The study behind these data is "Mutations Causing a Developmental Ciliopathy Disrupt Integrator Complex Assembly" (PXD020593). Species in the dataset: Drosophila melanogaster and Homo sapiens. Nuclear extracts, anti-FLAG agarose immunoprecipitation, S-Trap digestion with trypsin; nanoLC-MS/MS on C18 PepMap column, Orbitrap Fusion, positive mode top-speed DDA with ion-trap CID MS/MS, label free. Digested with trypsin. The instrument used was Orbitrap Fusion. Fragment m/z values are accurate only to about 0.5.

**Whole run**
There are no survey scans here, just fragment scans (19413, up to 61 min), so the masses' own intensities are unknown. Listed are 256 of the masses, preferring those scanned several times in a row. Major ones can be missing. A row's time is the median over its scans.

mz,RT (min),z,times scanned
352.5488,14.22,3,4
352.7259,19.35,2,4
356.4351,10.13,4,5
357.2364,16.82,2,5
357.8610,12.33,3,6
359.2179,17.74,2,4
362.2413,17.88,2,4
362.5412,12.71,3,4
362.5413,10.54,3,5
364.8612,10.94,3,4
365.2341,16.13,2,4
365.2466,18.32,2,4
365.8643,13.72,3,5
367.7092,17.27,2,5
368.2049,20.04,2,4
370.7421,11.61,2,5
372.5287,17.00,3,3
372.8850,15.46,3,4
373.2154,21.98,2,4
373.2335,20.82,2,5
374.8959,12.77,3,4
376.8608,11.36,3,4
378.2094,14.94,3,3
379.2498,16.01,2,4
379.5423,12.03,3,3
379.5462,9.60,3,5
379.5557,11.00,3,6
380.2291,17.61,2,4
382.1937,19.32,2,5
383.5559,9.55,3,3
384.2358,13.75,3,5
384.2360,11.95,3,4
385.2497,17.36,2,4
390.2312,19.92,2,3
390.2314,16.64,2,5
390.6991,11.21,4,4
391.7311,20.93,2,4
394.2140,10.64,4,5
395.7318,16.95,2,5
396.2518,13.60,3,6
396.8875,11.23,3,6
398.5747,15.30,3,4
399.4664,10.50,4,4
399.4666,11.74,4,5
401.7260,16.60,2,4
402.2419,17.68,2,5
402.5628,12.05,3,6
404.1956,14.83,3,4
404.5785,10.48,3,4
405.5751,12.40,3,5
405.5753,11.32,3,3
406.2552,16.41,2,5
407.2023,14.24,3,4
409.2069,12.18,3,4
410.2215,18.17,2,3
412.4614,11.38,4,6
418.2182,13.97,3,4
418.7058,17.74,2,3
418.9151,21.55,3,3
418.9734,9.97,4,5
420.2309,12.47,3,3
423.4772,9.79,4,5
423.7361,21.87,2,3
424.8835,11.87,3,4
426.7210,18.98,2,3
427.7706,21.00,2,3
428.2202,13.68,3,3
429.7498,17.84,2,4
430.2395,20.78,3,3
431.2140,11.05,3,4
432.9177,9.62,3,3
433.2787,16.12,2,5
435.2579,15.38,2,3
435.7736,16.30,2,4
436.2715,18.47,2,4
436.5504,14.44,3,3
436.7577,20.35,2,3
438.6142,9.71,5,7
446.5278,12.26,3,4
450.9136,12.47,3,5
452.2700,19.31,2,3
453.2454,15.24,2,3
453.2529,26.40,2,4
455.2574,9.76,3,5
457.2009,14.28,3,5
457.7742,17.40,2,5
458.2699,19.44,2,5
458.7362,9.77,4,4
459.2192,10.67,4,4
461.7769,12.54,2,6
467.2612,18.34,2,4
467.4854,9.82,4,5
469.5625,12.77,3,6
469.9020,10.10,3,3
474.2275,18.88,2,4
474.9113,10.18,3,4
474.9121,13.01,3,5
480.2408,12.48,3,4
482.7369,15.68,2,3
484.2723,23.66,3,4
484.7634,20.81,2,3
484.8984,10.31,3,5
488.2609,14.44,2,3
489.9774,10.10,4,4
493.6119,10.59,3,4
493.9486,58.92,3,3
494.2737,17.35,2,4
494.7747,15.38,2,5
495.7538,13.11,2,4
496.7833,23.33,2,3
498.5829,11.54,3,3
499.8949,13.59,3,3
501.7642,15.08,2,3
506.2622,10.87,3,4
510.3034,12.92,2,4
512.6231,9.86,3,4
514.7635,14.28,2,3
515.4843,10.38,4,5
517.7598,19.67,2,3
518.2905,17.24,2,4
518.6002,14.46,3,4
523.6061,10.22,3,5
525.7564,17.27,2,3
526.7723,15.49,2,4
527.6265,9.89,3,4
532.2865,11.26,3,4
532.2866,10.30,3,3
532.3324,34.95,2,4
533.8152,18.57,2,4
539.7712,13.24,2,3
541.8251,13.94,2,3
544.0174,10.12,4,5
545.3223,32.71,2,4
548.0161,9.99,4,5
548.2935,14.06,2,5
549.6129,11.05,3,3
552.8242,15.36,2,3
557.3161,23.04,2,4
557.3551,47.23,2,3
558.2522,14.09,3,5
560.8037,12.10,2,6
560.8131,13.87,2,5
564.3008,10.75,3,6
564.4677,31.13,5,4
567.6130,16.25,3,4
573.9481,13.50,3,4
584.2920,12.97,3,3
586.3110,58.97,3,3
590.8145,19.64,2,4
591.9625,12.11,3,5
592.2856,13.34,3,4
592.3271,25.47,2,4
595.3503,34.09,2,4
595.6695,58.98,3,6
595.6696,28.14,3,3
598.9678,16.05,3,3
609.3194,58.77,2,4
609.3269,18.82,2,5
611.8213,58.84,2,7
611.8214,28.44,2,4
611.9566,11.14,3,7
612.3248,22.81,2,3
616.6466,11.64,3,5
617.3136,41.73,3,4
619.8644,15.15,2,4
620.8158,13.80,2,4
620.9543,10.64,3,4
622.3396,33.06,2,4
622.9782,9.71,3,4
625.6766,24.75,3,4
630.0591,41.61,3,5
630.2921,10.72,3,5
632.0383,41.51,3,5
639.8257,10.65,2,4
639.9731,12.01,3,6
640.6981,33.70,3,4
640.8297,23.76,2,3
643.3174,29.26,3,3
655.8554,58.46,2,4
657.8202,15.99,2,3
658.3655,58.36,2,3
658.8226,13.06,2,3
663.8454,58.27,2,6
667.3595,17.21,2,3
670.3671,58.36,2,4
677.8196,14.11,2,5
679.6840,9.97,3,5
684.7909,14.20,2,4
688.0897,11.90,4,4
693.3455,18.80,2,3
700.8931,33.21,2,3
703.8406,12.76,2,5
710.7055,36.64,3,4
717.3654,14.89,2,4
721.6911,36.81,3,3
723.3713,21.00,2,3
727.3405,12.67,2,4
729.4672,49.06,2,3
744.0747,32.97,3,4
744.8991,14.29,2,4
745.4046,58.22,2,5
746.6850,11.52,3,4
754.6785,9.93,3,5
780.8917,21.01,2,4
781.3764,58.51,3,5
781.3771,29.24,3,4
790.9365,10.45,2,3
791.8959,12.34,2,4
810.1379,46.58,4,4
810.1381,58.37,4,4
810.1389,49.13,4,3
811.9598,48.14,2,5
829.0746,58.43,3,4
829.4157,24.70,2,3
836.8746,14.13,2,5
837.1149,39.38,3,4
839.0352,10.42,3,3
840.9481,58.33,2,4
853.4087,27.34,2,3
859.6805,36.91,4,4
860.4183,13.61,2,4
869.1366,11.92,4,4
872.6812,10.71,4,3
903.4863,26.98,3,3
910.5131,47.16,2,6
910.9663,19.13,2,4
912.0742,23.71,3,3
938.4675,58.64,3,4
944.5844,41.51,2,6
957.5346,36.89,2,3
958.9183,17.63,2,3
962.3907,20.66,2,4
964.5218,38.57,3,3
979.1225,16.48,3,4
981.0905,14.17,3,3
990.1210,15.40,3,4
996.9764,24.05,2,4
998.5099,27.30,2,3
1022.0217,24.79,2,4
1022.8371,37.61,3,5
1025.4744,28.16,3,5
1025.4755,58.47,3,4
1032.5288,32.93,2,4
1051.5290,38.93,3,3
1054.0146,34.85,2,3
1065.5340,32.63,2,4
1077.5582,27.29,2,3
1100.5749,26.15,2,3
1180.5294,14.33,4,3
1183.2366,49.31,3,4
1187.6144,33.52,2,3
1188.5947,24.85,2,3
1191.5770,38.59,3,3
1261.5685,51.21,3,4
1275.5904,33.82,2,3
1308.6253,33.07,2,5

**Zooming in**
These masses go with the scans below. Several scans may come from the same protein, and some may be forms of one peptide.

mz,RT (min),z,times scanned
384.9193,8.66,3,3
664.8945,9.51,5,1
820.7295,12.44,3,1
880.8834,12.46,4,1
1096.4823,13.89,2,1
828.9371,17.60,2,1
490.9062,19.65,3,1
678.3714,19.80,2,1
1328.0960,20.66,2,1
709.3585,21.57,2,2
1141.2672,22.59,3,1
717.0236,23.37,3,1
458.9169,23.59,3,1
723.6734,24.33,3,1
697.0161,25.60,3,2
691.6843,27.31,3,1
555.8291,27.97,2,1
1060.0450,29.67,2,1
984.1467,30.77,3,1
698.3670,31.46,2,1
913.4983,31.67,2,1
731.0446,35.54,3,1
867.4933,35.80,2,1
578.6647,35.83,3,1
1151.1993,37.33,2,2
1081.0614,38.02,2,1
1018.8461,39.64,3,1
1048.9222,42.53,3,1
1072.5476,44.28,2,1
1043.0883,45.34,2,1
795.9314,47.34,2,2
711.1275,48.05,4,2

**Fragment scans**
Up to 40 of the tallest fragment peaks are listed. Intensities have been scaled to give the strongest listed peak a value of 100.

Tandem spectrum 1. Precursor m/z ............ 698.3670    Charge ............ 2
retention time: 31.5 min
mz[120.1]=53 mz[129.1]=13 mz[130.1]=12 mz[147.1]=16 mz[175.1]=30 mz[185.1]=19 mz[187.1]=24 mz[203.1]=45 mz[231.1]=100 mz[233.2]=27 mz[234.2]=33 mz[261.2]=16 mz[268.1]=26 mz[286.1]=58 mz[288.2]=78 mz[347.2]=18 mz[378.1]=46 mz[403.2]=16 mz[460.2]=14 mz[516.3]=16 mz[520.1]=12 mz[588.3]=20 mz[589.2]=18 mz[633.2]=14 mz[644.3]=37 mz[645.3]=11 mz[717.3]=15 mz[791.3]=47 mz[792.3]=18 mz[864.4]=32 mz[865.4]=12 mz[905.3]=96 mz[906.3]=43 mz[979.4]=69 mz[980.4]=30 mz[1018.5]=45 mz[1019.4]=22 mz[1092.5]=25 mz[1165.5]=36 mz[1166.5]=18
Identified fragments: y1 +R (175.1) | y2 +I (288.2) | y3 +D (403.2) | y4 +L (516.3) | y5 +Q (644.3) | y6 +F (791.3) | y7 +N (905.3) | y8 +L (1018.5) | y9 +F (1165.5) | b2 +TE (231.1) | b3 +F (378.1) | b5-17 (588.3) | a2 (203.1) | immonium F (120.1) | y5 M+1 (645.3) | y6 M+1 (792.3) | y7 M+1 (906.3) | y8 M+1 (1019.4) | y9 M+1 (1166.5)
Rank 1: TEFLNFQLDIR
Certainty: 99%
Source protein: FI01414p (Mtr3, Q9VW53)

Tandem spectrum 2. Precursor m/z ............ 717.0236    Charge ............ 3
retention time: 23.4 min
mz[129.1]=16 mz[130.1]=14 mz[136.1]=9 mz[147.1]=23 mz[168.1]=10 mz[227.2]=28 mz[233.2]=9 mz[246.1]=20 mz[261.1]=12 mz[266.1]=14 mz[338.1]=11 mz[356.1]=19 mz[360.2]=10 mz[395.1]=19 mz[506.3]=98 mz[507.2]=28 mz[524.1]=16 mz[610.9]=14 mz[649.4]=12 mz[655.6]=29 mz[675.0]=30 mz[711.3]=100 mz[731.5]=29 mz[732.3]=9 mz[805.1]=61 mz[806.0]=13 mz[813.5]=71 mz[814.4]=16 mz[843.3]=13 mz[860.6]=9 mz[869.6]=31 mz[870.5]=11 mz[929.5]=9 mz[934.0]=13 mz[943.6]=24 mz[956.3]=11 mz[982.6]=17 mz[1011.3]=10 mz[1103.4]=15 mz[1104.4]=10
Identified fragments: y1 +K (147.1) | y2 +V (246.1) | y4 +PY (506.3) | y10(2+) (610.9) | y11(2+) +Q (675.0) | y12(2+) +I (731.5) | y13(2+) +F (805.1) | y14(2+) +E (869.6) | y15(2+) +E (934.0) | y16(2+) +P (982.6) | y16(3+) (655.6) | y17(2+) +G (1011.3) | b8 (929.5) | y1-18 (129.1) | y14-18(2+) (860.6) | b2-18 (168.1) | b3-17 (266.1) | b4-17 (395.1) | b5-17 (524.1) | b14-18(2+) (813.5) | b16-18(2+) (943.6) | precursor-18(3+) (711.3) | immonium Y (136.1) | y4 M+1 (507.2)
Rank 1: QGPEEFIQSNIREDPYVK
Certainty: 99%
Source protein: FI01414p (Mtr3, Q9VW53)

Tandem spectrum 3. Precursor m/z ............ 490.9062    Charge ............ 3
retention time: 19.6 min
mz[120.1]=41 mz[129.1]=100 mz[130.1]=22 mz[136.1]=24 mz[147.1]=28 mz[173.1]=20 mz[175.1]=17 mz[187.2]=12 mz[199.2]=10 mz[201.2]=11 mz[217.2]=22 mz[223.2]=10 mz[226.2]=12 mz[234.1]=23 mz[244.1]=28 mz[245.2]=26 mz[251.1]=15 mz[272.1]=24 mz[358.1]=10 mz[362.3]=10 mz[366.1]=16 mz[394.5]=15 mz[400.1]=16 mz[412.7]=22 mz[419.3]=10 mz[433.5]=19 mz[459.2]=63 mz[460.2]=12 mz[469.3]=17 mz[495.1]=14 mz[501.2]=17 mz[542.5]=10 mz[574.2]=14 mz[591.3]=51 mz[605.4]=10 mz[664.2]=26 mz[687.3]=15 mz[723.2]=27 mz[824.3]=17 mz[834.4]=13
Identified fragments: y1 +K (147.1) | y2 +S (234.1) | y4 +PQ (459.2) | y5 +D (574.2) | y6 +I (687.3) | y7 +H (824.3) | y7(2+) (412.7) | y8(2+) +L (469.3) | y10(2+) +PF (591.3) | y1-18 (129.1) | b2-18 (272.1) | y3 or y9(3+) (362.3) | immonium F (120.1) | y4 M+1 (460.2)
Rank 1: EC[+57.0215]PFLHIDPQSK
Certainty: 99%
Source protein: Cleavage and polyadenylation specificity factor subunit 4 (Clp, Q9VPT8)

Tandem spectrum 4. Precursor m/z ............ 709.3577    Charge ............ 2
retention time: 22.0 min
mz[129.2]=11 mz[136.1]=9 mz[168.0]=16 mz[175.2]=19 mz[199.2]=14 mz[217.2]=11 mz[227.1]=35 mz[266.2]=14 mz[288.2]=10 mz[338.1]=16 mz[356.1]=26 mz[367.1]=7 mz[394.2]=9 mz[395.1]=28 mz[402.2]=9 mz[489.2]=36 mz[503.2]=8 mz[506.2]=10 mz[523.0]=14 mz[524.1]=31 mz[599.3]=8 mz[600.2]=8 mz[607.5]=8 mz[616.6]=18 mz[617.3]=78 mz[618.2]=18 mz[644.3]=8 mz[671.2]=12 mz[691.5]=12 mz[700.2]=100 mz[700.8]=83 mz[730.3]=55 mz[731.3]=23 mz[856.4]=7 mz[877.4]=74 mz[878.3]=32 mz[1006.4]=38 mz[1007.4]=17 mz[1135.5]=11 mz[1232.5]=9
Identified fragments: y1 +R (175.2) | y2 +I (288.2) | y3 +N (402.2) | y4 +S (489.2) | y5 +Q (617.3) | y6 +I (730.3) | y7 +F (877.4) | y8 +E (1006.4) | y9 +E (1135.5) | y10 +P (1232.5) | y10(2+) (616.6) | y5-18 (599.3) | y5-17 (600.2) | b2-18 (168.0) | b3-17 (266.2) | b4-18 (394.2) | b4-17 (395.1) | b5-18 (523.0) | b5-17 (524.1) | b6-17 (671.2) | precursor-18(2+) (700.2) | y5 M+1 (618.2) | y6 M+1 (731.3) | y7 M+1 (878.3) | y8 M+1 (1007.4)
Rank 1: QGPEEFIQSNIR
Certainty: 99%
Source protein: FI01414p (Mtr3, Q9VW53)

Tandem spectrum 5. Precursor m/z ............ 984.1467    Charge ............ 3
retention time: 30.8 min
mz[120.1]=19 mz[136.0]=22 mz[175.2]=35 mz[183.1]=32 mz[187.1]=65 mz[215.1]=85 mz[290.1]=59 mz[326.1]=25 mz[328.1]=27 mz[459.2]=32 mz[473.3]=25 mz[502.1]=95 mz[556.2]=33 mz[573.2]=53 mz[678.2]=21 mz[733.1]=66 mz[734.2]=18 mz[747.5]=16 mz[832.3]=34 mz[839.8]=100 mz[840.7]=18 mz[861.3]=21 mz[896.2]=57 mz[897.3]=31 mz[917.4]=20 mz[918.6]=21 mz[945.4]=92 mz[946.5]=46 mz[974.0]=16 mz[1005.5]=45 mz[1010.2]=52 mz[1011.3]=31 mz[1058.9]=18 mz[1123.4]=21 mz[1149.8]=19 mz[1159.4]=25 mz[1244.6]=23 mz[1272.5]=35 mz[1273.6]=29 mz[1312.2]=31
Identified fragments: y1 +R (175.2) | y2 +D (290.1) | y4 +PD (502.1) | y5 +A (573.2) | y6 +C[+57.0215] (733.1) | y7 +Y (896.2) | y8 +N (1010.2) | y9 +L (1123.4) | y14(2+) (839.8) | y20(2+) (1149.8) | y23(2+) +PVE (1312.2) | b2 +DV (215.1) | b3 +I (328.1) | b9 (1005.5) | b11 +PG (1159.4) | b12 +I (1272.5) | a2 (187.1) | a12 (1244.6) | immonium Y (136.0) | y6 M+1 (734.2) | y7 M+1 (897.3) | y8 M+1 (1011.3)
Rank 1: DVIPVERPVPGIPLDDDLNYC[+57.0215]APDDR
Certainty: 99%
Source protein: LD23158p (Dmel\CG2247, Q9VYW5)

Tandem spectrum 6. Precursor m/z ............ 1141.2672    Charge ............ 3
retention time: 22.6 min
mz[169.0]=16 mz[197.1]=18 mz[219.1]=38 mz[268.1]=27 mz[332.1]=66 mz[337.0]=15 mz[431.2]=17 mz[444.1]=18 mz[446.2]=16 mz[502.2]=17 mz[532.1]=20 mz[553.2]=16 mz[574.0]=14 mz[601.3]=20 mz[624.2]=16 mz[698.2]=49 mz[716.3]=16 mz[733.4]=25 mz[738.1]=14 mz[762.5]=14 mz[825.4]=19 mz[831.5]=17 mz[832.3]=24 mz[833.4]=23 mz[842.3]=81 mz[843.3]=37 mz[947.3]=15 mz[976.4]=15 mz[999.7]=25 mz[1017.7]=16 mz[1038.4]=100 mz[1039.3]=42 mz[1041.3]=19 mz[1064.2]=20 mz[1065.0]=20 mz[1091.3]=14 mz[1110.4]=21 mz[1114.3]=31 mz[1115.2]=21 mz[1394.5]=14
Identified fragments: y8 (842.3) | y10 +PV (1038.4) | y14 (1394.5) | y14(2+) (698.2) | y15(2+) +A (733.4) | y17(2+) +PV (831.5) | y21(2+) (999.7) | y23(2+) +TK (1114.3) | b2 +SM (219.1) | b3 +I (332.1) | b4 +V (431.2) | b5 +T (532.1) | y8-17 (825.4) | b6-18 (601.3) | y8 M+1 (843.3) | y10 M+1 (1039.3)
Rank 1: SMIVTSSSTSTITKPAPAPVAPTSAPVPEQNGVAK
Certainty: 90%
Source protein: Ensconsin, isoform K (ens, M9PE93)

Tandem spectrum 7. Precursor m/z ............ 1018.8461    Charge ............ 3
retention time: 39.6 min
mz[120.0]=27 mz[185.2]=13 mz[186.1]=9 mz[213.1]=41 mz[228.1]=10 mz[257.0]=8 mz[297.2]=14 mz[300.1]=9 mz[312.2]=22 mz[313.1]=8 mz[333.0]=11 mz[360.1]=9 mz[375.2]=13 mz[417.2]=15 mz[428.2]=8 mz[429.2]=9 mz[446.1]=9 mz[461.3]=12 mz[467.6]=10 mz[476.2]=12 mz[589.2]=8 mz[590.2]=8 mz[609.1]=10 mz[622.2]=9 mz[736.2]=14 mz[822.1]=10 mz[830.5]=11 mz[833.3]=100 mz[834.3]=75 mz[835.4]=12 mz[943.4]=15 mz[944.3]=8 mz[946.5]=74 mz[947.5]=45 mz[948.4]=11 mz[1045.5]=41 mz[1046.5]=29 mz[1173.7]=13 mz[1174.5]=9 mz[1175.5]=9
Identified fragments: y3 +SLR (375.2) | y4 +T (476.2) | y5 +L (589.2) | y6 +F (736.2) | y7 +P (833.3) | y7(2+) (417.2) | y8 +L (946.5) | y9 +V (1045.5) | y10 +Q (1173.7) | b2 +VL (213.1) | b3 +V (312.2) | b6(2+) +LSS (300.1) | a2 (185.2) | immonium F (120.0) | y8 M+1 (947.5) | y9 M+1 (1046.5) | y10 M+1 (1174.5)
Rank 1: VLVLSSC[+57.0215]QGMDTEEFGQQVLPFLTSLR
Certainty: 90%
Source protein: LD23158p (Dmel\CG2247, Q9VYW5)

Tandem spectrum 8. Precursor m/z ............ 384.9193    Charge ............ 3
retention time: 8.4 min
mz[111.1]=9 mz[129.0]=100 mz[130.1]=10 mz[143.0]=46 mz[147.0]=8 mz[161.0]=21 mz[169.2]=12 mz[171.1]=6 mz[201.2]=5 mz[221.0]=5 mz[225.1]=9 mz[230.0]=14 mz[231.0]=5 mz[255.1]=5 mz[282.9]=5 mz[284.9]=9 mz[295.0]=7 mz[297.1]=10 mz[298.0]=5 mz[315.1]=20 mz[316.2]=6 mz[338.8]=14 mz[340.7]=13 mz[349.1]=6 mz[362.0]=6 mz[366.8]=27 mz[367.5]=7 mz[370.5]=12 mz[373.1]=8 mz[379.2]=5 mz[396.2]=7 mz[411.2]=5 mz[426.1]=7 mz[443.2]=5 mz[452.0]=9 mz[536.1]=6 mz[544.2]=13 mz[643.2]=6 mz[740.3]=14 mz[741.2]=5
Identified fragments: y1 +K (147.0) | y3 +PA (315.1) | y4 +K (443.2) | y5 +T (544.2) | y6 +V (643.2) | y7 +P (740.3) | y7(2+) (370.5) | b3(2+) +KGV (143.0) | y1-18 (129.0) | y3-18 (297.1) | b4-17 (396.2) | y7 M+1 (741.2)
Rank 1: KGVKPVTKPAK
Certainty: 99%
Source protein: IP17216p (RpL23a, A1A6X4)

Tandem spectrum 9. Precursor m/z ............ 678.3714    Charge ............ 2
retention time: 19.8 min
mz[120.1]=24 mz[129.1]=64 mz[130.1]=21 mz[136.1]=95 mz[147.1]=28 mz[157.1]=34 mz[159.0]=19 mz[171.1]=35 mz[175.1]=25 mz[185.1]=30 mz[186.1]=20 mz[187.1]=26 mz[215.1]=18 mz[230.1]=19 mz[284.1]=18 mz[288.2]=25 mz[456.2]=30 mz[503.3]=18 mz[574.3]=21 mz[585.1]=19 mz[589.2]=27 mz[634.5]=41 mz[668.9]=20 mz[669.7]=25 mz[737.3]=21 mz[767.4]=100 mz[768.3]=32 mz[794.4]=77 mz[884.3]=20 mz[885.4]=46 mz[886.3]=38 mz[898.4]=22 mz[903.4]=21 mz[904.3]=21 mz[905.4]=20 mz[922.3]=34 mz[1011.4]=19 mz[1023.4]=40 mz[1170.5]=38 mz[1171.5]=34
Identified fragments: y1 +R (175.1) | y4 +PSP (456.2) | y7 +PTI (767.4) | y8 +M (898.4) | y9 +L (1011.4) | b2 +KT (230.1) | b5 +DLM (589.2) | y1-18 (157.1) | y7 M+1 (768.3)
Rank 1: KTDLMPTIPSPR
Certainty: 99%
Source protein: Ensconsin, isoform K (ens, M9PE93)

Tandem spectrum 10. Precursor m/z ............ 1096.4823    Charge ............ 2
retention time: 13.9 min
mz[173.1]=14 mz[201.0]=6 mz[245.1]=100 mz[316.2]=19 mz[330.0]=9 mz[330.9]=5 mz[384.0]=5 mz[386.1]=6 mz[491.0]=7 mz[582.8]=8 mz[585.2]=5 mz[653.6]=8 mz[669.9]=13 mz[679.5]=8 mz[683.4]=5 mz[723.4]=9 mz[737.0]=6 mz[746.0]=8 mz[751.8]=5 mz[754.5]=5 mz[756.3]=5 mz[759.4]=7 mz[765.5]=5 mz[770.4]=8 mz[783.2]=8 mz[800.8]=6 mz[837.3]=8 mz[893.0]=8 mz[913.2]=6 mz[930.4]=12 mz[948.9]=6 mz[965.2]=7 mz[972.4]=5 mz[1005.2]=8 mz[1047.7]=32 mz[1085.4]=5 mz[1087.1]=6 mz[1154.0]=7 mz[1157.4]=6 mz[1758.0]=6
Identified fragments: y2 +PE (245.1) | y3 +A (316.2) | b9-18 (913.2) | b19-17(2+) or b19-18(2+) (930.4)
Rank 1: KDSNTAENANASATATAEEAPE
Certainty: 60%
Source protein: DNA polymerase epsilon subunit 3 (Chrac-14, Q9V444), if the peptide is right

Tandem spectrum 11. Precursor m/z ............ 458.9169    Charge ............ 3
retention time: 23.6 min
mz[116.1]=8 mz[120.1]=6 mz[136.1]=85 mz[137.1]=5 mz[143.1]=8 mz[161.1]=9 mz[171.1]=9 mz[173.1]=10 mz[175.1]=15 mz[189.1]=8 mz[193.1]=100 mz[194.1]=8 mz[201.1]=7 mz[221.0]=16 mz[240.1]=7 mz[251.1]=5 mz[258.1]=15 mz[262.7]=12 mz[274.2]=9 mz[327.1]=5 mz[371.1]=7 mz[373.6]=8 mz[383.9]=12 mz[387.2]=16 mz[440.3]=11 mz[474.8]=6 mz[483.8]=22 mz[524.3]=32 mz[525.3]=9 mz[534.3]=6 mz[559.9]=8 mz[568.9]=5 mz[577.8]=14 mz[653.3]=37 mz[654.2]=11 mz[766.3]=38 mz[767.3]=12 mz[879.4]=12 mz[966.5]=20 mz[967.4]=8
Identified fragments: y1 +R (175.1) | y2 +V (274.2) | y3 +L (387.2) | y4 +H (524.3) | y4(2+) (262.7) | y5 +E (653.3) | y5(2+) (327.1) | y6 +L (766.3) | y6(2+) (383.9) | y7 +L (879.4) | y7(2+) (440.3) | y8 +S (966.5) | y8(2+) (483.8) | y9(2+) +T (534.3) | y10(2+) +S (577.8) | b2 +GY (221.0) | y8-18(2+) (474.8) | y10-18(2+) (568.9) | a2 (193.1) | immonium Y (136.1) | y4 M+1 (525.3) | y5 M+1 (654.2) | y6 M+1 (767.3) | y8 M+1 (967.4)
Rank 1: GYSTSLLEHLVR
Certainty: 99%
Source protein: LD07342p (mip130, Q9W542)

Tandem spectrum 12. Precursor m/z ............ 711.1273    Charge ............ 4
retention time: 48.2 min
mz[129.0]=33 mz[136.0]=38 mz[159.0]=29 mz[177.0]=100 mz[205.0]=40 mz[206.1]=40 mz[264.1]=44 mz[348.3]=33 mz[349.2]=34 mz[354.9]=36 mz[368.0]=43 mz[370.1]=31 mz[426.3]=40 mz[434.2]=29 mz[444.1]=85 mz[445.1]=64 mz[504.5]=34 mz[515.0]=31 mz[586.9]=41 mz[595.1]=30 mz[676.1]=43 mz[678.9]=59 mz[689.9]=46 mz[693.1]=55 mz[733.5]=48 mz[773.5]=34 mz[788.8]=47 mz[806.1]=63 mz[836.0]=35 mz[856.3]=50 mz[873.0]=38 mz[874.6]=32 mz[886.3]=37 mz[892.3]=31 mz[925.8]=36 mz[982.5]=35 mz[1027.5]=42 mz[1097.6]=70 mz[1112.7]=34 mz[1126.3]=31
Identified fragments: none
Rank 1: no peptide assigned

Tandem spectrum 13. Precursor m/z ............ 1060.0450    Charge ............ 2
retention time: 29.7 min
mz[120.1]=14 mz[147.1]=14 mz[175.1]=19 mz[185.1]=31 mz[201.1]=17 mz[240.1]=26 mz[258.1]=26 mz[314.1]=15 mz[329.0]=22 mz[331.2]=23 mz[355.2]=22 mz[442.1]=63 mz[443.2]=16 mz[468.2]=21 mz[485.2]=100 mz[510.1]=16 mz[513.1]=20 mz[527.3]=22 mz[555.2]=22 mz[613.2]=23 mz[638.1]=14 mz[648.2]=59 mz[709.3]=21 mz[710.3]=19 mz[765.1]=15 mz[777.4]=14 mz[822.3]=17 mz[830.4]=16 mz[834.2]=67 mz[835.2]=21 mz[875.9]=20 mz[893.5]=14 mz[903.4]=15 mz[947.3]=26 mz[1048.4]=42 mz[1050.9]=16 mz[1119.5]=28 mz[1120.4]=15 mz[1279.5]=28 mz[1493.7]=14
Identified fragments: y1 +R (175.1) | y4 +PNV (485.2) | y5 +Y (648.2) | y6 +E (777.4) | y7 +G (834.2) | y8 +L (947.3) | y9 +T (1048.4) | y10 +A (1119.5) | y11 +C[+57.0215] (1279.5) | y13 +TL (1493.7) | y16(2+) +QIA (903.4) | b2 +IA (185.1) | b3 +E (314.1) | b4 +Q (442.1) | b5 +I (555.2) | y4-17 (468.2) | y15-18(2+) (830.4) | b7-18 (709.3) | b8-18 (822.3) | a5 (527.3) | precursor-18(2+) (1050.9) | b4 M+1 (443.2) | y7 M+1 (835.2) | y10 M+1 (1120.4)
Rank 1: IAEQIATLC[+57.0215]ATLGEYPNVR
Certainty: 99%
Source protein: Protein ROP (Rop, Q07327)

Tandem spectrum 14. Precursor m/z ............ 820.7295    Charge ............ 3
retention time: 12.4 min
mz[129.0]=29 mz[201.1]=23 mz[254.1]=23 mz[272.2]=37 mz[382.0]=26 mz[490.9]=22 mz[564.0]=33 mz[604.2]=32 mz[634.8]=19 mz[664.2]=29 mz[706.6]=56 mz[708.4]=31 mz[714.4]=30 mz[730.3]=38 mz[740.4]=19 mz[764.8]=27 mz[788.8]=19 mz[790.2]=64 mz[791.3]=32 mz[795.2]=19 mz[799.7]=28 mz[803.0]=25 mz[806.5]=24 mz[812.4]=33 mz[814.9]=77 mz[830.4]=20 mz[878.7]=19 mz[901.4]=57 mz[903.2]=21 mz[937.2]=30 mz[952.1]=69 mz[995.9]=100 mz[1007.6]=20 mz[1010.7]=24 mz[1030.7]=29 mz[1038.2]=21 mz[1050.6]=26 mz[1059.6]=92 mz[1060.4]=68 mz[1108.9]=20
Identified fragments: y7 (790.2) | y16(2+) (901.4) | y17(2+) +T (952.1) | y18(2+) +S (995.9) | y18(3+) (664.2) | y20(2+) +GA (1059.6) | b2 +EA (201.1) | b3 +A (272.2) | b15(2+) (714.4) | y14-18(2+) (806.5) | b3-18 (254.1) | precursor-18(3+) (814.9) | y7 M+1 (791.3)
Rank 1: EAAAGASTTAEQKPNKDPFEGQGR
Certainty: 90%
Source protein: YLP motif-containing protein 1 (ZAP3, M9NGY4)

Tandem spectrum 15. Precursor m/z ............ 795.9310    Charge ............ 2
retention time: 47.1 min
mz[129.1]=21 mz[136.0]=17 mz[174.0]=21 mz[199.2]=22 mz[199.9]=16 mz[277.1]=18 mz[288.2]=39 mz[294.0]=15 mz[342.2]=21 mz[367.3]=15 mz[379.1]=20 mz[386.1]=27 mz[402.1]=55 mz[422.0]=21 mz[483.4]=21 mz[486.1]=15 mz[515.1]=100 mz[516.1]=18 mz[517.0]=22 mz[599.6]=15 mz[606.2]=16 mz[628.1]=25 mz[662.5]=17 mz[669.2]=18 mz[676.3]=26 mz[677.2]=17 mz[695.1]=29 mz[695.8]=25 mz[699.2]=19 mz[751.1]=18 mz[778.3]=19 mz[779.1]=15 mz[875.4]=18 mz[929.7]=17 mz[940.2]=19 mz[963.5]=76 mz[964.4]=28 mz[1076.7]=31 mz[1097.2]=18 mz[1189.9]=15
Identified fragments: y2 +FK (294.0) | y3 +Q (422.0) | y7 (778.3) | y9 +AN (963.5) | y10 +L (1076.7) | b1 +[+42.0106]-M (174.0) | b3 +DI (402.1) | b4 +L (515.1) | b5 +L (628.1) | b6 +A (699.2) | y2-17 (277.1) | b4 M+1 (516.1) | y9 M+1 (964.4)
Rank 1: [+42.0106]-MDILLANVSGLQFK
Certainty: 99%
Source protein: Cleavage and polyadenylation specificity factor subunit 4 (Clp, Q9VPT8)

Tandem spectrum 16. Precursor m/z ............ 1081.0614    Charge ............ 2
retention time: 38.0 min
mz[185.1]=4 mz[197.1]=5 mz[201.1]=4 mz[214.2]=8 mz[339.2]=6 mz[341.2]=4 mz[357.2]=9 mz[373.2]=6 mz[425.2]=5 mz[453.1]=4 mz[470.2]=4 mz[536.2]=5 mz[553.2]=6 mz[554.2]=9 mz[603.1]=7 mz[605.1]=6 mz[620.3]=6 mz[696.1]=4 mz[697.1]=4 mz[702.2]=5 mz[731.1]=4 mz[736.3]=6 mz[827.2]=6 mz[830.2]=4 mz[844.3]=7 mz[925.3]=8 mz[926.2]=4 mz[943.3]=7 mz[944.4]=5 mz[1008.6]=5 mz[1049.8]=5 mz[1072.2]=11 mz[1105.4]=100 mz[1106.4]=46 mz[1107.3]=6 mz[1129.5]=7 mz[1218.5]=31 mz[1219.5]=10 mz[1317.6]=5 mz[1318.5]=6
Identified fragments: y5 (620.3) | y10 (1105.4) | y11 +L (1218.5) | y12 +V (1317.6) | b3 +QLD (357.2) | b4 +L (470.2) | b6 +TC[+57.0215] (731.1) | b7 +L (844.3) | b8 +V (943.3) | b3-18 (339.2) | b4-17 (453.1) | b5-18 (553.2) | b5-17 (554.2) | b7-17 (827.2) | b8-18 (925.3) | a2 (214.2) | precursor-18(2+) (1072.2) | b8 M+1 (944.4) | y10 M+1 (1106.4) | y11 M+1 (1219.5)
Rank 1: QLDLTC[+57.0215]LVLPAGMEQGFLR
Certainty: 90%
Source protein: Programmed cell death protein 4 (Pdcd4, Q9VY91)

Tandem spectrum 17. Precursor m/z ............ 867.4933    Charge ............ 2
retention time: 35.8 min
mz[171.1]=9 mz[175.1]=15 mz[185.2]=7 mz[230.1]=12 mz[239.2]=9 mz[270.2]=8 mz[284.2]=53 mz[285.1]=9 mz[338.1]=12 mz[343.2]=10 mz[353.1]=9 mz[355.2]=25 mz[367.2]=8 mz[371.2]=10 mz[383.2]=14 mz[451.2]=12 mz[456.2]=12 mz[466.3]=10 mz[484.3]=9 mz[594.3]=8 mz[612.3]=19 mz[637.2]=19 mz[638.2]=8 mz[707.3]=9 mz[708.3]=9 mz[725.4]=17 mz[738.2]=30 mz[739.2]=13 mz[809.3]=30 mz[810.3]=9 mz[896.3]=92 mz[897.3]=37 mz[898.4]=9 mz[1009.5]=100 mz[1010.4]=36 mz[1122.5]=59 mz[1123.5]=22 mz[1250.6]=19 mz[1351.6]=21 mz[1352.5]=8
Identified fragments: y1 +R (175.1) | y2 +Y (338.1) | y3 +L (451.2) | y5 +GE (637.2) | y6 +T (738.2) | y7 +A (809.3) | y8 +S (896.3) | y9 +L (1009.5) | y10 +L (1122.5) | y11 +Q (1250.6) | y12 +T (1351.6) | b2 +LG (171.1) | b3 +L (284.2) | b4 +V (383.2) | b5 +T (484.3) | b6 +Q (612.3) | b7 +L (725.4) | b5-18 (466.3) | b6-18 (594.3) | b7-18 (707.3) | a4 (355.2) | a5 (456.2) | y5 M+1 (638.2) | y6 M+1 (739.2) | y7 M+1 (810.3) | y8 M+1 (897.3) | y9 M+1 (1010.4) | y10 M+1 (1123.5) | y12 M+1 (1352.5)
Rank 1: LGLVTQLLSATGELYR
Certainty: 99%
Source protein: LD23158p (Dmel\CG2247, Q9VYW5)

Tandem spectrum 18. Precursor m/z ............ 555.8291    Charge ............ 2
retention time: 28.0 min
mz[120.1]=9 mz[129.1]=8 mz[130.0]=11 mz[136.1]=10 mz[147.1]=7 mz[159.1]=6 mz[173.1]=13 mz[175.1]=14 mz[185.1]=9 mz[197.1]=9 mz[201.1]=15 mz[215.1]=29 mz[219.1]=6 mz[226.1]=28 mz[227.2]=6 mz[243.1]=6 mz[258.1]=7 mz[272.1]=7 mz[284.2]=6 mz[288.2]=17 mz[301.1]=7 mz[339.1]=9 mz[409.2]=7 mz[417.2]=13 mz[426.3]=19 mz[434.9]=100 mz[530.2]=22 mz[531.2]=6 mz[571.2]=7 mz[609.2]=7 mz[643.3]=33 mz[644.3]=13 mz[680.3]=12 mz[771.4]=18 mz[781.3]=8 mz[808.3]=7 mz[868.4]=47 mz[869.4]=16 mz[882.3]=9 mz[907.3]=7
Identified fragments: y1 +R (175.1) | y2 +L (288.2) | y3 +E (417.2) | y4 +L (530.2) | y5 +L (643.3) | y6 +Q (771.4) | y7 +P (868.4) | y7(2+) (434.9) | b2 +EL (243.1) | a2 (215.1) | y4 M+1 (531.2) | y5 M+1 (644.3) | y7 M+1 (869.4)
Rank 1: ELPQLLELR
Certainty: 99%
Source protein: LD23158p (Dmel\CG2247, Q9VYW5)

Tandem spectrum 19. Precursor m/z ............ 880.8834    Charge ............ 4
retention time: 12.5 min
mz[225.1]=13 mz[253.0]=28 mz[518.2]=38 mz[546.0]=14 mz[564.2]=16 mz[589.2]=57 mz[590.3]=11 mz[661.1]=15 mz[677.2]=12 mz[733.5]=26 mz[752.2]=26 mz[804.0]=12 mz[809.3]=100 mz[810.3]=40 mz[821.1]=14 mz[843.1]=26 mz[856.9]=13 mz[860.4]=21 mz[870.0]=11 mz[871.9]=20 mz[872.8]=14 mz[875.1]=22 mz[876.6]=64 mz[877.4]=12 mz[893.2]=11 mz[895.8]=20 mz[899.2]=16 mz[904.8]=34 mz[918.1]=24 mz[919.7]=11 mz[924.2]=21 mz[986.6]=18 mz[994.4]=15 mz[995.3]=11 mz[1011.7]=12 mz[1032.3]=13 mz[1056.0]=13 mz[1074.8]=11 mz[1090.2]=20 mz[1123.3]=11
Identified fragments: y4 (518.2) | y5 +A (589.2) | y6 +Y (752.2) | y7 +G (809.3) | y9 +NA (994.4) | y27(3+) (986.6) | y28(3+) +H (1032.3) | b2 +DH (253.0) | b5 +SSH (564.2) | b6 +P (661.1) | b12(2+) (677.2) | b23(3+) (843.1) | b25(3+) +NA (904.8) | b5-18 (546.0) | b10 or y10 (1123.3) | precursor-18(4+) (876.6) | y5 M+1 (590.3) | y7 M+1 (810.3) | y9 M+1 (995.3)
Rank 1: DHSSHPMDTDTEKEEKLESGGSENAGYASQQR
Certainty: 90%
Source protein: LD07342p (mip130, Q9W542)

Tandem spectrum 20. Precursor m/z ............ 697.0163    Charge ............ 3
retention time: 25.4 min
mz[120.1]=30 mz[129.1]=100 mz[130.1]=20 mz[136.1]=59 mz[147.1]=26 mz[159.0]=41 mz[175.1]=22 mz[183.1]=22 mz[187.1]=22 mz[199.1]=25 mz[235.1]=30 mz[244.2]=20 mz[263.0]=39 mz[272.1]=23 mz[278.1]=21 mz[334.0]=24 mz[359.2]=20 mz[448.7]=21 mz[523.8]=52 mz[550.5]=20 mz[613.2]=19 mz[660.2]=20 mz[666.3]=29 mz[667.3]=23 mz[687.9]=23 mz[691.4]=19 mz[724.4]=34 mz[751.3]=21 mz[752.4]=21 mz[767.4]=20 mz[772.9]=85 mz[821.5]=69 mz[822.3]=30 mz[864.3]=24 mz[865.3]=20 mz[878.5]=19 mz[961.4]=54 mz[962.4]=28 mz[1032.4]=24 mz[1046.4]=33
Identified fragments: y1 +K (147.1) | y2 +M (278.1) | y3(2+) +A (175.1) | y7 (751.3) | y8 +L (864.3) | y9 +P (961.4) | y15(2+) (878.5) | b2 +M[+15.9949]D (263.0) | b3 +A (334.0) | b6 +YNI (724.4) | b10(2+) (613.2) | y1-18 (129.1) | a2 (235.1) | precursor-18(3+) (691.4) | immonium Y (136.1) | y9 M+1 (962.4)
Rank 1: M[+15.9949]DAYNIIKYPLTTEAAMK
Certainty: 99%
Source protein: IP17216p (RpL23a, A1A6X4)

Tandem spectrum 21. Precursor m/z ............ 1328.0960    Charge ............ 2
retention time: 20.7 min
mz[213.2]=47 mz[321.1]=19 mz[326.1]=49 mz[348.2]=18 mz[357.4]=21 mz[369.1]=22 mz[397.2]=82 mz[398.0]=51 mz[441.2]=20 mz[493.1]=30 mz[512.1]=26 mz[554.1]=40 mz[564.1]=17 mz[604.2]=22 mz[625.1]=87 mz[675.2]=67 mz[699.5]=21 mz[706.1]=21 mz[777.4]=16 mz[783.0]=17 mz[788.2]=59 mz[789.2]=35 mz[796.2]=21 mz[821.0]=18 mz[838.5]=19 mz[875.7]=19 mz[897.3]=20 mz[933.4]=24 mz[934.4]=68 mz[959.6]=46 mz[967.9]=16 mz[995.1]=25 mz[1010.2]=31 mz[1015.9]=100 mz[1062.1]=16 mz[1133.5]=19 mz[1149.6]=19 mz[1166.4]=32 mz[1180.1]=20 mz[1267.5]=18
Identified fragments: y3 +SSK (321.1) | y5 +DG (493.1) | y6 +A (564.1) | y8 +AA (706.1) | y13 (1166.4) | y20(2+) (934.4) | y21(2+) +Y (1015.9) | b3 +IDP (326.1) | b4 +D (441.2) | b5 +L (554.1) | b6 +A (625.1) | b7 +Y (788.2) | y11-18 (933.4) | b7 M+1 (789.2)
Rank 1: IDPDLAYPC[+57.0215]TSGQANTSTGAAADGSSK
Certainty: 90%
Source protein: FI16743p1 (Dmel\CG8490, A1Z8X0)

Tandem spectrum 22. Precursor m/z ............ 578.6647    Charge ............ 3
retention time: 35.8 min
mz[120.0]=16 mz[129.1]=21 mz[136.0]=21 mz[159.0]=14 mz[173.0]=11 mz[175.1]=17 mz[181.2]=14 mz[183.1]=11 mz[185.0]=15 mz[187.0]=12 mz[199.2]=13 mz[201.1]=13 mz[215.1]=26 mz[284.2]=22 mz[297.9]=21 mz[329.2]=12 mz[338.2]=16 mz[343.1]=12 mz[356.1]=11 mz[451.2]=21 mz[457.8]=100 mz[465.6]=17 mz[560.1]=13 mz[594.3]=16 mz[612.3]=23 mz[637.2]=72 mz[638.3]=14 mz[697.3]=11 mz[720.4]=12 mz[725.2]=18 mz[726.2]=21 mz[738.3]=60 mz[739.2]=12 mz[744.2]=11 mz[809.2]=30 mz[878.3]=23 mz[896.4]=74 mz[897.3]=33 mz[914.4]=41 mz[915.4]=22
Same neutral mass as scan 17, in a different charge state and at about the same time. Recurring here: that scan's b6, y1, y2, y3, y5, y6, y7 and y8.
Identified fragments: y1 +R (175.1) | y2 +Y (338.2) | y3 +L (451.2) | y5 +GE (637.2) | y6 +T (738.3) | y7 +A (809.2) | y8 +S (896.4) | y13(2+) (726.2) | b3 +LGL (284.2) | b6 +VTQ (612.3) | y6-18 (720.4) | b6-18 (594.3) | immonium Y (136.0) | y5 M+1 (638.3) | y6 M+1 (739.2) | y8 M+1 (897.3)
Rank 1: LGLVTQLLSATGELYR
Certainty: 99%
Source protein: LD23158p (Dmel\CG2247, Q9VYW5)

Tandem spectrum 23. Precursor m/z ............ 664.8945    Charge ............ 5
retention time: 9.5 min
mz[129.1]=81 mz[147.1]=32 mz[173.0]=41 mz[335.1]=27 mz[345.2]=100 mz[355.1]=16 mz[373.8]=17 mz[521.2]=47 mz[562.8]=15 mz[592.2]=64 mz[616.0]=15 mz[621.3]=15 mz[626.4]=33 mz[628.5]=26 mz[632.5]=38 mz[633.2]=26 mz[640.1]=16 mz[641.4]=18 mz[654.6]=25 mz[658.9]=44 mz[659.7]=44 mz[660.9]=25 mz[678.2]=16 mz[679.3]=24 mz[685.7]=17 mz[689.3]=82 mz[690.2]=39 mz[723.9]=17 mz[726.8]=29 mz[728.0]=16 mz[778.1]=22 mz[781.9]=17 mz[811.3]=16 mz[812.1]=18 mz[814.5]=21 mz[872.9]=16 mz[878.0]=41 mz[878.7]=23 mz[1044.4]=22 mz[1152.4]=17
Identified fragments: y1 +K (147.1) | y3 +TS (335.1) | y5 +AD (521.2) | y6 +A (592.2) | y7 +P (689.3) | y7(2+) (345.2) | y22(3+) (811.3) | b23(3+) (878.0) | y1-18 (129.1) | y10-18 (1044.4) | a2 (173.0) | y7 M+1 (690.2)
Rank 1: SLKSEDETDEDHVQDHKHGADEEPAADTSK
Certainty: 60%
Source protein: LD07342p (mip130, Q9W542), if the peptide is right

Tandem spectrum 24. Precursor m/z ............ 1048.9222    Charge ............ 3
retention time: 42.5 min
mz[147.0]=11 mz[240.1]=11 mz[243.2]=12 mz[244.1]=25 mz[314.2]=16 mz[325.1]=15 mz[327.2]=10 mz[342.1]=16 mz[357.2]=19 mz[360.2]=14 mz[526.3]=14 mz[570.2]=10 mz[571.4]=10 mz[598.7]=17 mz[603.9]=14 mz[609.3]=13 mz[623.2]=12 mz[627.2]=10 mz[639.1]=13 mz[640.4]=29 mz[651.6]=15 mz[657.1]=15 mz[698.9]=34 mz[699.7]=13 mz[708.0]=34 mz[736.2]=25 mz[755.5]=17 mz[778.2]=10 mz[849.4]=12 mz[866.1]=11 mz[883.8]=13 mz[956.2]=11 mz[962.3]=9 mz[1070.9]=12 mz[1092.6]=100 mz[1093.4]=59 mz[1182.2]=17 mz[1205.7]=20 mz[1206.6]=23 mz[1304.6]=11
Identified fragments: y1 +K (147.0) | y2 +P (244.1) | y3 +L (357.2) | y6 +AVL (640.4) | y10 (1092.6) | y11 +L (1205.7) | y17(2+) (866.1) | b13(2+) (708.0) | b3-18 (342.1) | b13-18(2+) (698.9) | y10 M+1 (1093.4)
Rank 1: N[+0.9840]DEELNKLLSGVTIAQGGVLPNIQAVLLPK
Certainty: 75%
Other candidates: NDEELN[+0.9840]KLLSGVTIAQGGVLPNIQAVLLPK (5%)
Same sequence; the site is what is uncertain.
Source protein: Histone H2A (His2A, P84051)

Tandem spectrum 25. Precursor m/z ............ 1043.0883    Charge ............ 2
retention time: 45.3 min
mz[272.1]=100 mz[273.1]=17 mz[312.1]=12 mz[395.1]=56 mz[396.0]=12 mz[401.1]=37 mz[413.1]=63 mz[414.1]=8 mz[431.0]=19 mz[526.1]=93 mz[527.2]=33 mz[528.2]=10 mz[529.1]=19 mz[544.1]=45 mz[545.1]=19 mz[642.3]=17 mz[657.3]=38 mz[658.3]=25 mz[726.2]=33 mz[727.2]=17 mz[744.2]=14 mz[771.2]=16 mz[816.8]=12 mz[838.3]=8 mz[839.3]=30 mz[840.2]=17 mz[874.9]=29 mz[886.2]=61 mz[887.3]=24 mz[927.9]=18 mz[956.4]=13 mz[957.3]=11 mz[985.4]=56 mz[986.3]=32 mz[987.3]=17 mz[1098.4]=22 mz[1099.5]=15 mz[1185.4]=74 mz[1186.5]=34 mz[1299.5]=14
Identified fragments: y8 (985.4) | y9 +I (1098.4) | y10 +S (1185.4) | b4 (431.0) | b5 +L (544.1) | b7 +NL (771.2) | b4-18 (413.1) | b5-18 (526.1) | b4-18 M+1 (414.1) | b5-18 M+1 (527.2) | b5 M+1 (545.1) | y8 M+1 (986.3) | y9 M+1 (1099.5) | y10 M+1 (1186.5)
Rank 1: MAEVLNLESIISRLLEVR
Certainty: 90%
Source protein: Serine/threonine-protein phosphatase alpha-3 isoform (Pp1-13C, Q05547)

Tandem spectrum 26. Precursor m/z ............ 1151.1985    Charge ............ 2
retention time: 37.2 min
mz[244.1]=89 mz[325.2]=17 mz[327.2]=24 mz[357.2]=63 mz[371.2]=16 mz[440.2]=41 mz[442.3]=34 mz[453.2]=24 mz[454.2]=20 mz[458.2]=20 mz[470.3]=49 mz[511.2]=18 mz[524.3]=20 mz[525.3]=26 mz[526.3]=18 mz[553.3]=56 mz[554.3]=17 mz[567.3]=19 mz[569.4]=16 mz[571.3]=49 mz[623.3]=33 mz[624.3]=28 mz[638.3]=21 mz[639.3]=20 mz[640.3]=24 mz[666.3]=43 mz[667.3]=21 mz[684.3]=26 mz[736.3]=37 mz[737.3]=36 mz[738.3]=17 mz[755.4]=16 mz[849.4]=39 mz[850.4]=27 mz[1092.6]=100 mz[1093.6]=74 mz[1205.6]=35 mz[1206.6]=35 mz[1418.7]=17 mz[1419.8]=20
Identified fragments: y2 +PK (244.1) | y3 +L (357.2) | y5 +VL (569.4) | y6 +A (640.3) | y10 (1092.6) | y11 +L (1205.6) | y14 +GGV (1418.7) | b4 (371.2) | b6 +VT (571.3) | b7 +I (684.3) | b8 +A (755.4) | y6-17 (623.3) | b6-18 (553.3) | b7-18 (666.3) | a5 (442.3) | y4-17 or b5-17 (453.2) | y4 or b5 (470.3) | b6-18 M+1 (554.3) | b7-18 M+1 (667.3) | y10 M+1 (1093.6)
Rank 1: LLSGVTIAQGGVLPNIQAVLLPK
Certainty: 99%
Source protein: Histone H2A (His2A, P84051)

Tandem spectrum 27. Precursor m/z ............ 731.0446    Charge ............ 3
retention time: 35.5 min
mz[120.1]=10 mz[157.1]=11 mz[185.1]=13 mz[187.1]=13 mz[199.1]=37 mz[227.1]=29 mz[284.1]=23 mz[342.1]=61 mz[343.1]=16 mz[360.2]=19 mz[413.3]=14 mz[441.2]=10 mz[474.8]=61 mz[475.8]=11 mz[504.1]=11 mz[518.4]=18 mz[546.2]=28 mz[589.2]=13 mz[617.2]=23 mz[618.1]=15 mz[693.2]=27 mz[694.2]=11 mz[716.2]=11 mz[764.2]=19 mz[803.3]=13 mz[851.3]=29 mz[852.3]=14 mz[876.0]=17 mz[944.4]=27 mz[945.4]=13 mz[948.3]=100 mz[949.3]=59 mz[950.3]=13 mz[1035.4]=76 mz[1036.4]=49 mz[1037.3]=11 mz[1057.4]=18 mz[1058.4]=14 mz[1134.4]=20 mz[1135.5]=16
Identified fragments: y3 +GQR (360.2) | y4 +W (546.2) | y5 +F (693.2) | y6 +A (764.2) | y7 +S (851.3) | y8 +P (948.3) | y8(2+) (474.8) | y9 +S (1035.4) | y9(2+) (518.4) | y10 +V (1134.4) | y16(2+) (876.0) | b2 +LL (227.1) | b3 +D (342.1) | b4 +V (441.2) | b9 (944.4) | b10 +L (1057.4) | y1-18 (157.1) | a2 (199.1) | immonium F (120.1) | y5 M+1 (694.2) | y7 M+1 (852.3) | b9 M+1 (945.4) | y8 M+1 (949.3) | y9 M+1 (1036.4) | b10 M+1 (1058.4) | y10 M+1 (1135.5)
Rank 1: LLDVPADYGLVSPSAFWGQR
Certainty: 99%
Source protein: Ensconsin, isoform K (ens, M9PE93)

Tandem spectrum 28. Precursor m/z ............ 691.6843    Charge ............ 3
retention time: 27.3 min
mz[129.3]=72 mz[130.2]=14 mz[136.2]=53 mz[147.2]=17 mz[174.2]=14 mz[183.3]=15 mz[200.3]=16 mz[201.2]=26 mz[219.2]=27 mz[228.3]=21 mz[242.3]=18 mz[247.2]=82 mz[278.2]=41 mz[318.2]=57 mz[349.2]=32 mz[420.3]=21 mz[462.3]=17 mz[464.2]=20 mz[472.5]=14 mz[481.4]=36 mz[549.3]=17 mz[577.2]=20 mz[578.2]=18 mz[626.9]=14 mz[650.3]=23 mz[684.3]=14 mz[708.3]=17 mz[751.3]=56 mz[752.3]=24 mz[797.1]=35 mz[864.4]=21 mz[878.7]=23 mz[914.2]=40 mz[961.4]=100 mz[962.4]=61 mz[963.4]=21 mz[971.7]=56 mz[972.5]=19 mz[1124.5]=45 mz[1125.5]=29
Relative to scan 20, this peptide measures about 16.00 Da lighter. Recurring here: scan 20's y1, y2, y7, y8, y9 and y15(2+). Moved by the same mass: scan 20's b2 to 247.2, b3 to 318.2, b6 to 708.3.
Identified fragments: y1 +K (147.2) | y2 +M (278.2) | y3 +A (349.2) | y4 +A (420.3) | y5 +E (549.3) | y6 +T (650.3) | y7 +T (751.3) | y8 +L (864.4) | y9 +P (961.4) | y9(2+) (481.4) | y10 +Y (1124.5) | y11(2+) +K (626.9) | y14(2+) +NII (797.1) | y15(2+) +Y (878.7) | y16(2+) +A (914.2) | y17(2+) +D (971.7) | b2 +MD (247.2) | b3 +A (318.2) | b6 +YNI (708.3) | y1-18 (129.3) | y9-18(2+) (472.5) | b5-18 (577.2) | a2 (219.2) | immonium Y (136.2) | y7 M+1 (752.3) | y9 M+1 (962.4) | y10 M+1 (1125.5)
Rank 1: MDAYNIIKYPLTTEAAMK
Certainty: 99%
Source protein: IP17216p (RpL23a, A1A6X4)

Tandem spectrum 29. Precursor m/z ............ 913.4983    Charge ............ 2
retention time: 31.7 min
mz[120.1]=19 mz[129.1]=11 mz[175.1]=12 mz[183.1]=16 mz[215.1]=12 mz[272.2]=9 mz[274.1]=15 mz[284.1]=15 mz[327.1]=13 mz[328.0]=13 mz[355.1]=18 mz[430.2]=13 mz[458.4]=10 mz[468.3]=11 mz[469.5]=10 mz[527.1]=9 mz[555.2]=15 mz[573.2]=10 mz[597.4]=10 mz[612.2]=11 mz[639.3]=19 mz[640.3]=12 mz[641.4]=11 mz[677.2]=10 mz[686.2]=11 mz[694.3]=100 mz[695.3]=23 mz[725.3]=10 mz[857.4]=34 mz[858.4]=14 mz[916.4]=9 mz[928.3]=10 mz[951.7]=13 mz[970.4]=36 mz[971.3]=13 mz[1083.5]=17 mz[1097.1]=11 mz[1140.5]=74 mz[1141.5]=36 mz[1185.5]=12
Identified fragments: y1 +R (175.1) | y2 +V (274.1) | y6 (694.3) | y7 +Y (857.4) | y8 +I (970.4) | y9 +I (1083.5) | y10 +G (1140.5) | b6 (573.2) | b7 +I (686.2) | y6-17 (677.2) | b6-18 (555.2) | b8-18 (725.3) | y6 M+1 (695.3) | y7 M+1 (858.4) | y8 M+1 (971.3) | y10 M+1 (1141.5)
Rank 1: SMSGPIIGIIYPPPEVR
Certainty: 99%
Source protein: Splicing factor 3A subunit 1 (Sf3a1, Q9VEP9)

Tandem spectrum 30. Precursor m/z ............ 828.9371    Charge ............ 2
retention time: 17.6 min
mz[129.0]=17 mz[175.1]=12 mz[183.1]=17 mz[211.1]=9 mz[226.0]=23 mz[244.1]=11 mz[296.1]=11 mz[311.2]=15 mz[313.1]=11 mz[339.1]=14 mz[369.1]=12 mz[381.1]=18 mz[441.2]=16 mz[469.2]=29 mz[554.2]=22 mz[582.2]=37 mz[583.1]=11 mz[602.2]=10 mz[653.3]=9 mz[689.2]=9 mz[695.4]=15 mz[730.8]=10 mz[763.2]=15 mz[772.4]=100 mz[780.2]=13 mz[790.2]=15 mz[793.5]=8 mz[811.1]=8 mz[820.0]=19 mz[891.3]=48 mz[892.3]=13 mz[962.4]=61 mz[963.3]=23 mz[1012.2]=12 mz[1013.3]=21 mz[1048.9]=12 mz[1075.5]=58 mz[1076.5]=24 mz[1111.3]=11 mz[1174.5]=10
Identified fragments: y1 +R (175.1) | y6 (602.2) | y7 +S (689.2) | y8 +T (790.2) | y9 +T (891.3) | y10 +A (962.4) | y11 +I (1075.5) | y12 +V (1174.5) | y17(2+) (772.4) | b2 +IP (211.1) | b4 +GA (339.1) | b7 +SGV (582.2) | a2 (183.1) | a4 (311.2) | a7 (554.2) | b8 or y15(2+) (695.4) | precursor-18(2+) (820.0) | b7 M+1 (583.1) | y9 M+1 (892.3) | y10 M+1 (963.3) | y11 M+1 (1076.5)
Rank 1: IPGASGVIATTSGNQGAR
Certainty: 99%
Source protein: Bobby sox (bbx, O61348)

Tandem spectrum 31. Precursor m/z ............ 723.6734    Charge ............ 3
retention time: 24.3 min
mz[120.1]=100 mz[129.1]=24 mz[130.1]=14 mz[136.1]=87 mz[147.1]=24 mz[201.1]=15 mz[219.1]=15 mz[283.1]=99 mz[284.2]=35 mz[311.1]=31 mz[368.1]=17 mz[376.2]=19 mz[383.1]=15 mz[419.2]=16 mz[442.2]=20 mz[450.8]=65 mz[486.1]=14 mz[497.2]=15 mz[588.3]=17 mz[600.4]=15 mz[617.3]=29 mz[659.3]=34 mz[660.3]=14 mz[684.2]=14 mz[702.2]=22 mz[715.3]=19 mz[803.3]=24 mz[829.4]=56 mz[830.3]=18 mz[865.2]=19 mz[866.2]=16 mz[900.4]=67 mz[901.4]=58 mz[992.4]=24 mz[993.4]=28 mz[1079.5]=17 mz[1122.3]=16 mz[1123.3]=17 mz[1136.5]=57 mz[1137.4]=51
Identified fragments: y1 +K (147.1) | y3 +TQ (376.2) | y5 +LQ (617.3) | y6 +W (803.3) | y7 +P (900.4) | y7(2+) (450.8) | b6 (702.2) | b7 +Y (865.2) | b8 +Q (993.4) | b8(2+) (497.2) | b9 +E (1122.3) | y4-18 (486.1) | b6-18 or b11(2+) (684.2) | immonium F (120.1) | immonium Y (136.1)
Rank 1: FSHDSQYQEFPWLQTQK
Certainty: 99%
Source protein: DNA polymerase zeta subunit 2 (PolZ2, Q9VNE1)

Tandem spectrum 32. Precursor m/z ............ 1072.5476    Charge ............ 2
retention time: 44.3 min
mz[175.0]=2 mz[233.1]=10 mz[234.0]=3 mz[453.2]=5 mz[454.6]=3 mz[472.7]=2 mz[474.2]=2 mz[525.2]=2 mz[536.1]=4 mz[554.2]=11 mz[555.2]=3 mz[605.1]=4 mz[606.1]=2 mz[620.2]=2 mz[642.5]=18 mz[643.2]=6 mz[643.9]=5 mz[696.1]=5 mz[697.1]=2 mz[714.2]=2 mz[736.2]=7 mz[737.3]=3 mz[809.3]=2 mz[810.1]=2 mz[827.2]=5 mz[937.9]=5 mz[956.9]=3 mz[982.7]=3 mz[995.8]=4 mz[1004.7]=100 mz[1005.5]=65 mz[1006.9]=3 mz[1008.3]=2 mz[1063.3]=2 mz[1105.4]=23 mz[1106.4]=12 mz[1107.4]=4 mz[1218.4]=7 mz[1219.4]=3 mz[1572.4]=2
Against scan 16, the neutral mass is about 17.03 Da lighter. Recurring here: that scan's y5, y10 and y11. Moved by the same mass: scan 16's b4 to 453.2, b6 to 714.2, b7 to 827.2.
Identified fragments: y1 +R (175.0) | y5 (620.2) | y10 (1105.4) | y11 +L (1218.4) | b4 (453.2) | b5 +T (554.2) | b6 +C[+57.0215] (714.2) | b7 +L (827.2) | y4-18 (474.2) | b5-18 (536.1) | b6-18 (696.1) | b7-18 (809.3) | b5 M+1 (555.2) | y10 M+1 (1106.4) | y11 M+1 (1219.4)
Rank 1: [-17.0265]-QLDLTC[+57.0215]LVLPAGMEQGFLR
Certainty: 99%
Source protein: Programmed cell death protein 4 (Pdcd4, Q9VY91)

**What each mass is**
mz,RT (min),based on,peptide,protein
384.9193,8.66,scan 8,KGVKPVTKPAK,RpL23a
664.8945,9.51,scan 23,SLKSEDETDEDHVQDHKHGADEEPAADTSK (uncertain),"mip130, if the peptide is right"
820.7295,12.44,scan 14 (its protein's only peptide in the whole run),EAAAGASTTAEQKPNKDPFEGQGR,ZAP3 (rests on one peptide)
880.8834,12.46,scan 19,DHSSHPMDTDTEKEEKLESGGSENAGYASQQR,mip130
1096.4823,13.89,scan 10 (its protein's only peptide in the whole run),KDSNTAENANASATATAEEAPE (uncertain),"Chrac-14, if the peptide is right (rests on one peptide)"
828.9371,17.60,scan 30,IPGASGVIATTSGNQGAR,bbx
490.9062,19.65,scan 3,EC[+57.0215]PFLHIDPQSK,Clp
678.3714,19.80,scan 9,KTDLMPTIPSPR,ens
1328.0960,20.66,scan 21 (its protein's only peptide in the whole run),IDPDLAYPC[+57.0215]TSGQANTSTGAAADGSSK,FI16743p1 (A1Z8X0) (rests on one peptide)
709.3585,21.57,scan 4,QGPEEFIQSNIR,Mtr3
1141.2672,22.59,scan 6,SMIVTSSSTSTITKPAPAPVAPTSAPVPEQNGVAK,ens
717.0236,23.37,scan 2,QGPEEFIQSNIREDPYVK,Mtr3
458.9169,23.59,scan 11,GYSTSLLEHLVR,mip130
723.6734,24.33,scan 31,FSHDSQYQEFPWLQTQK,PolZ2
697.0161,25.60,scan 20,M[+15.9949]DAYNIIKYPLTTEAAMK,RpL23a
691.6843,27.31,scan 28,MDAYNIIKYPLTTEAAMK,RpL23a
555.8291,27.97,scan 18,ELPQLLELR,LD23158p (Q9VYW5)
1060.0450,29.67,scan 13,IAEQIATLC[+57.0215]ATLGEYPNVR,Rop
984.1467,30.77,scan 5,DVIPVERPVPGIPLDDDLNYC[+57.0215]APDDR,LD23158p (Q9VYW5)
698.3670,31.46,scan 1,TEFLNFQLDIR,Mtr3
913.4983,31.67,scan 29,SMSGPIIGIIYPPPEVR,Sf3a1
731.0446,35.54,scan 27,LLDVPADYGLVSPSAFWGQR,ens
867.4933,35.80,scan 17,LGLVTQLLSATGELYR,LD23158p (Q9VYW5)
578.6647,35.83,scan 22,LGLVTQLLSATGELYR,LD23158p (Q9VYW5)
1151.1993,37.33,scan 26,LLSGVTIAQGGVLPNIQAVLLPK,His2A
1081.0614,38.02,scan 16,QLDLTC[+57.0215]LVLPAGMEQGFLR,Pdcd4
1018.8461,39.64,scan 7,VLVLSSC[+57.0215]QGMDTEEFGQQVLPFLTSLR,LD23158p (Q9VYW5)
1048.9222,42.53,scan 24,N[+0.9840]DEELNKLLSGVTIAQGGVLPNIQAVLLPK (site uncertain),His2A
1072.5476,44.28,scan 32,[-17.0265]-QLDLTC[+57.0215]LVLPAGMEQGFLR,Pdcd4
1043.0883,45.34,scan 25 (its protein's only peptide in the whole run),MAEVLNLESIISRLLEVR,Pp1-13C (rests on one peptide)
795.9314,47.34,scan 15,[+42.0106]-MDILLANVSGLQFK,Clp
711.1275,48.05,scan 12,unlabelled,-

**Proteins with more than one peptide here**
- Scans 1, 2 and 4: 3 peptides of FI01414p (Mtr3, Q9VW53). These scans cover residues 135-145 and 307-324 of its 326 residues.
- Scans 3 and 15: 2 peptides of Cleavage and polyadenylation specificity factor subunit 4 (Clp, Q9VPT8). These scans cover residues 1-14 and 111-122 of its 296 residues.
- Scans 5, 7, 17, 18 and 22: 4 peptides of LD23158p (Dmel\CG2247, Q9VYW5). These scans cover residues 752-760, 833-859, 948-963 and 968-993 of its 1048 residues.
- Scans 6, 9 and 27: 3 peptides of Ensconsin, isoform K (ens, M9PE93). These scans cover residues 144-163, 220-231 and 526-560 of its 1015 residues.
- Scans 8, 20 and 28: 2 peptides of IP17216p (RpL23a, A1A6X4). These scans cover residues 111-121 and 184-201 of its 269 residues.
- Scans 11 and 19: 2 peptides of LD07342p (mip130, Q9W542). These scans cover residues 575-586 and 842-873 of its 986 residues. Scan 23 may belong here too.
- Scans 24 and 26: 2 peptides of Histone H2A (His2A, P84051). These scans cover residues 89-118 of its 124 residues.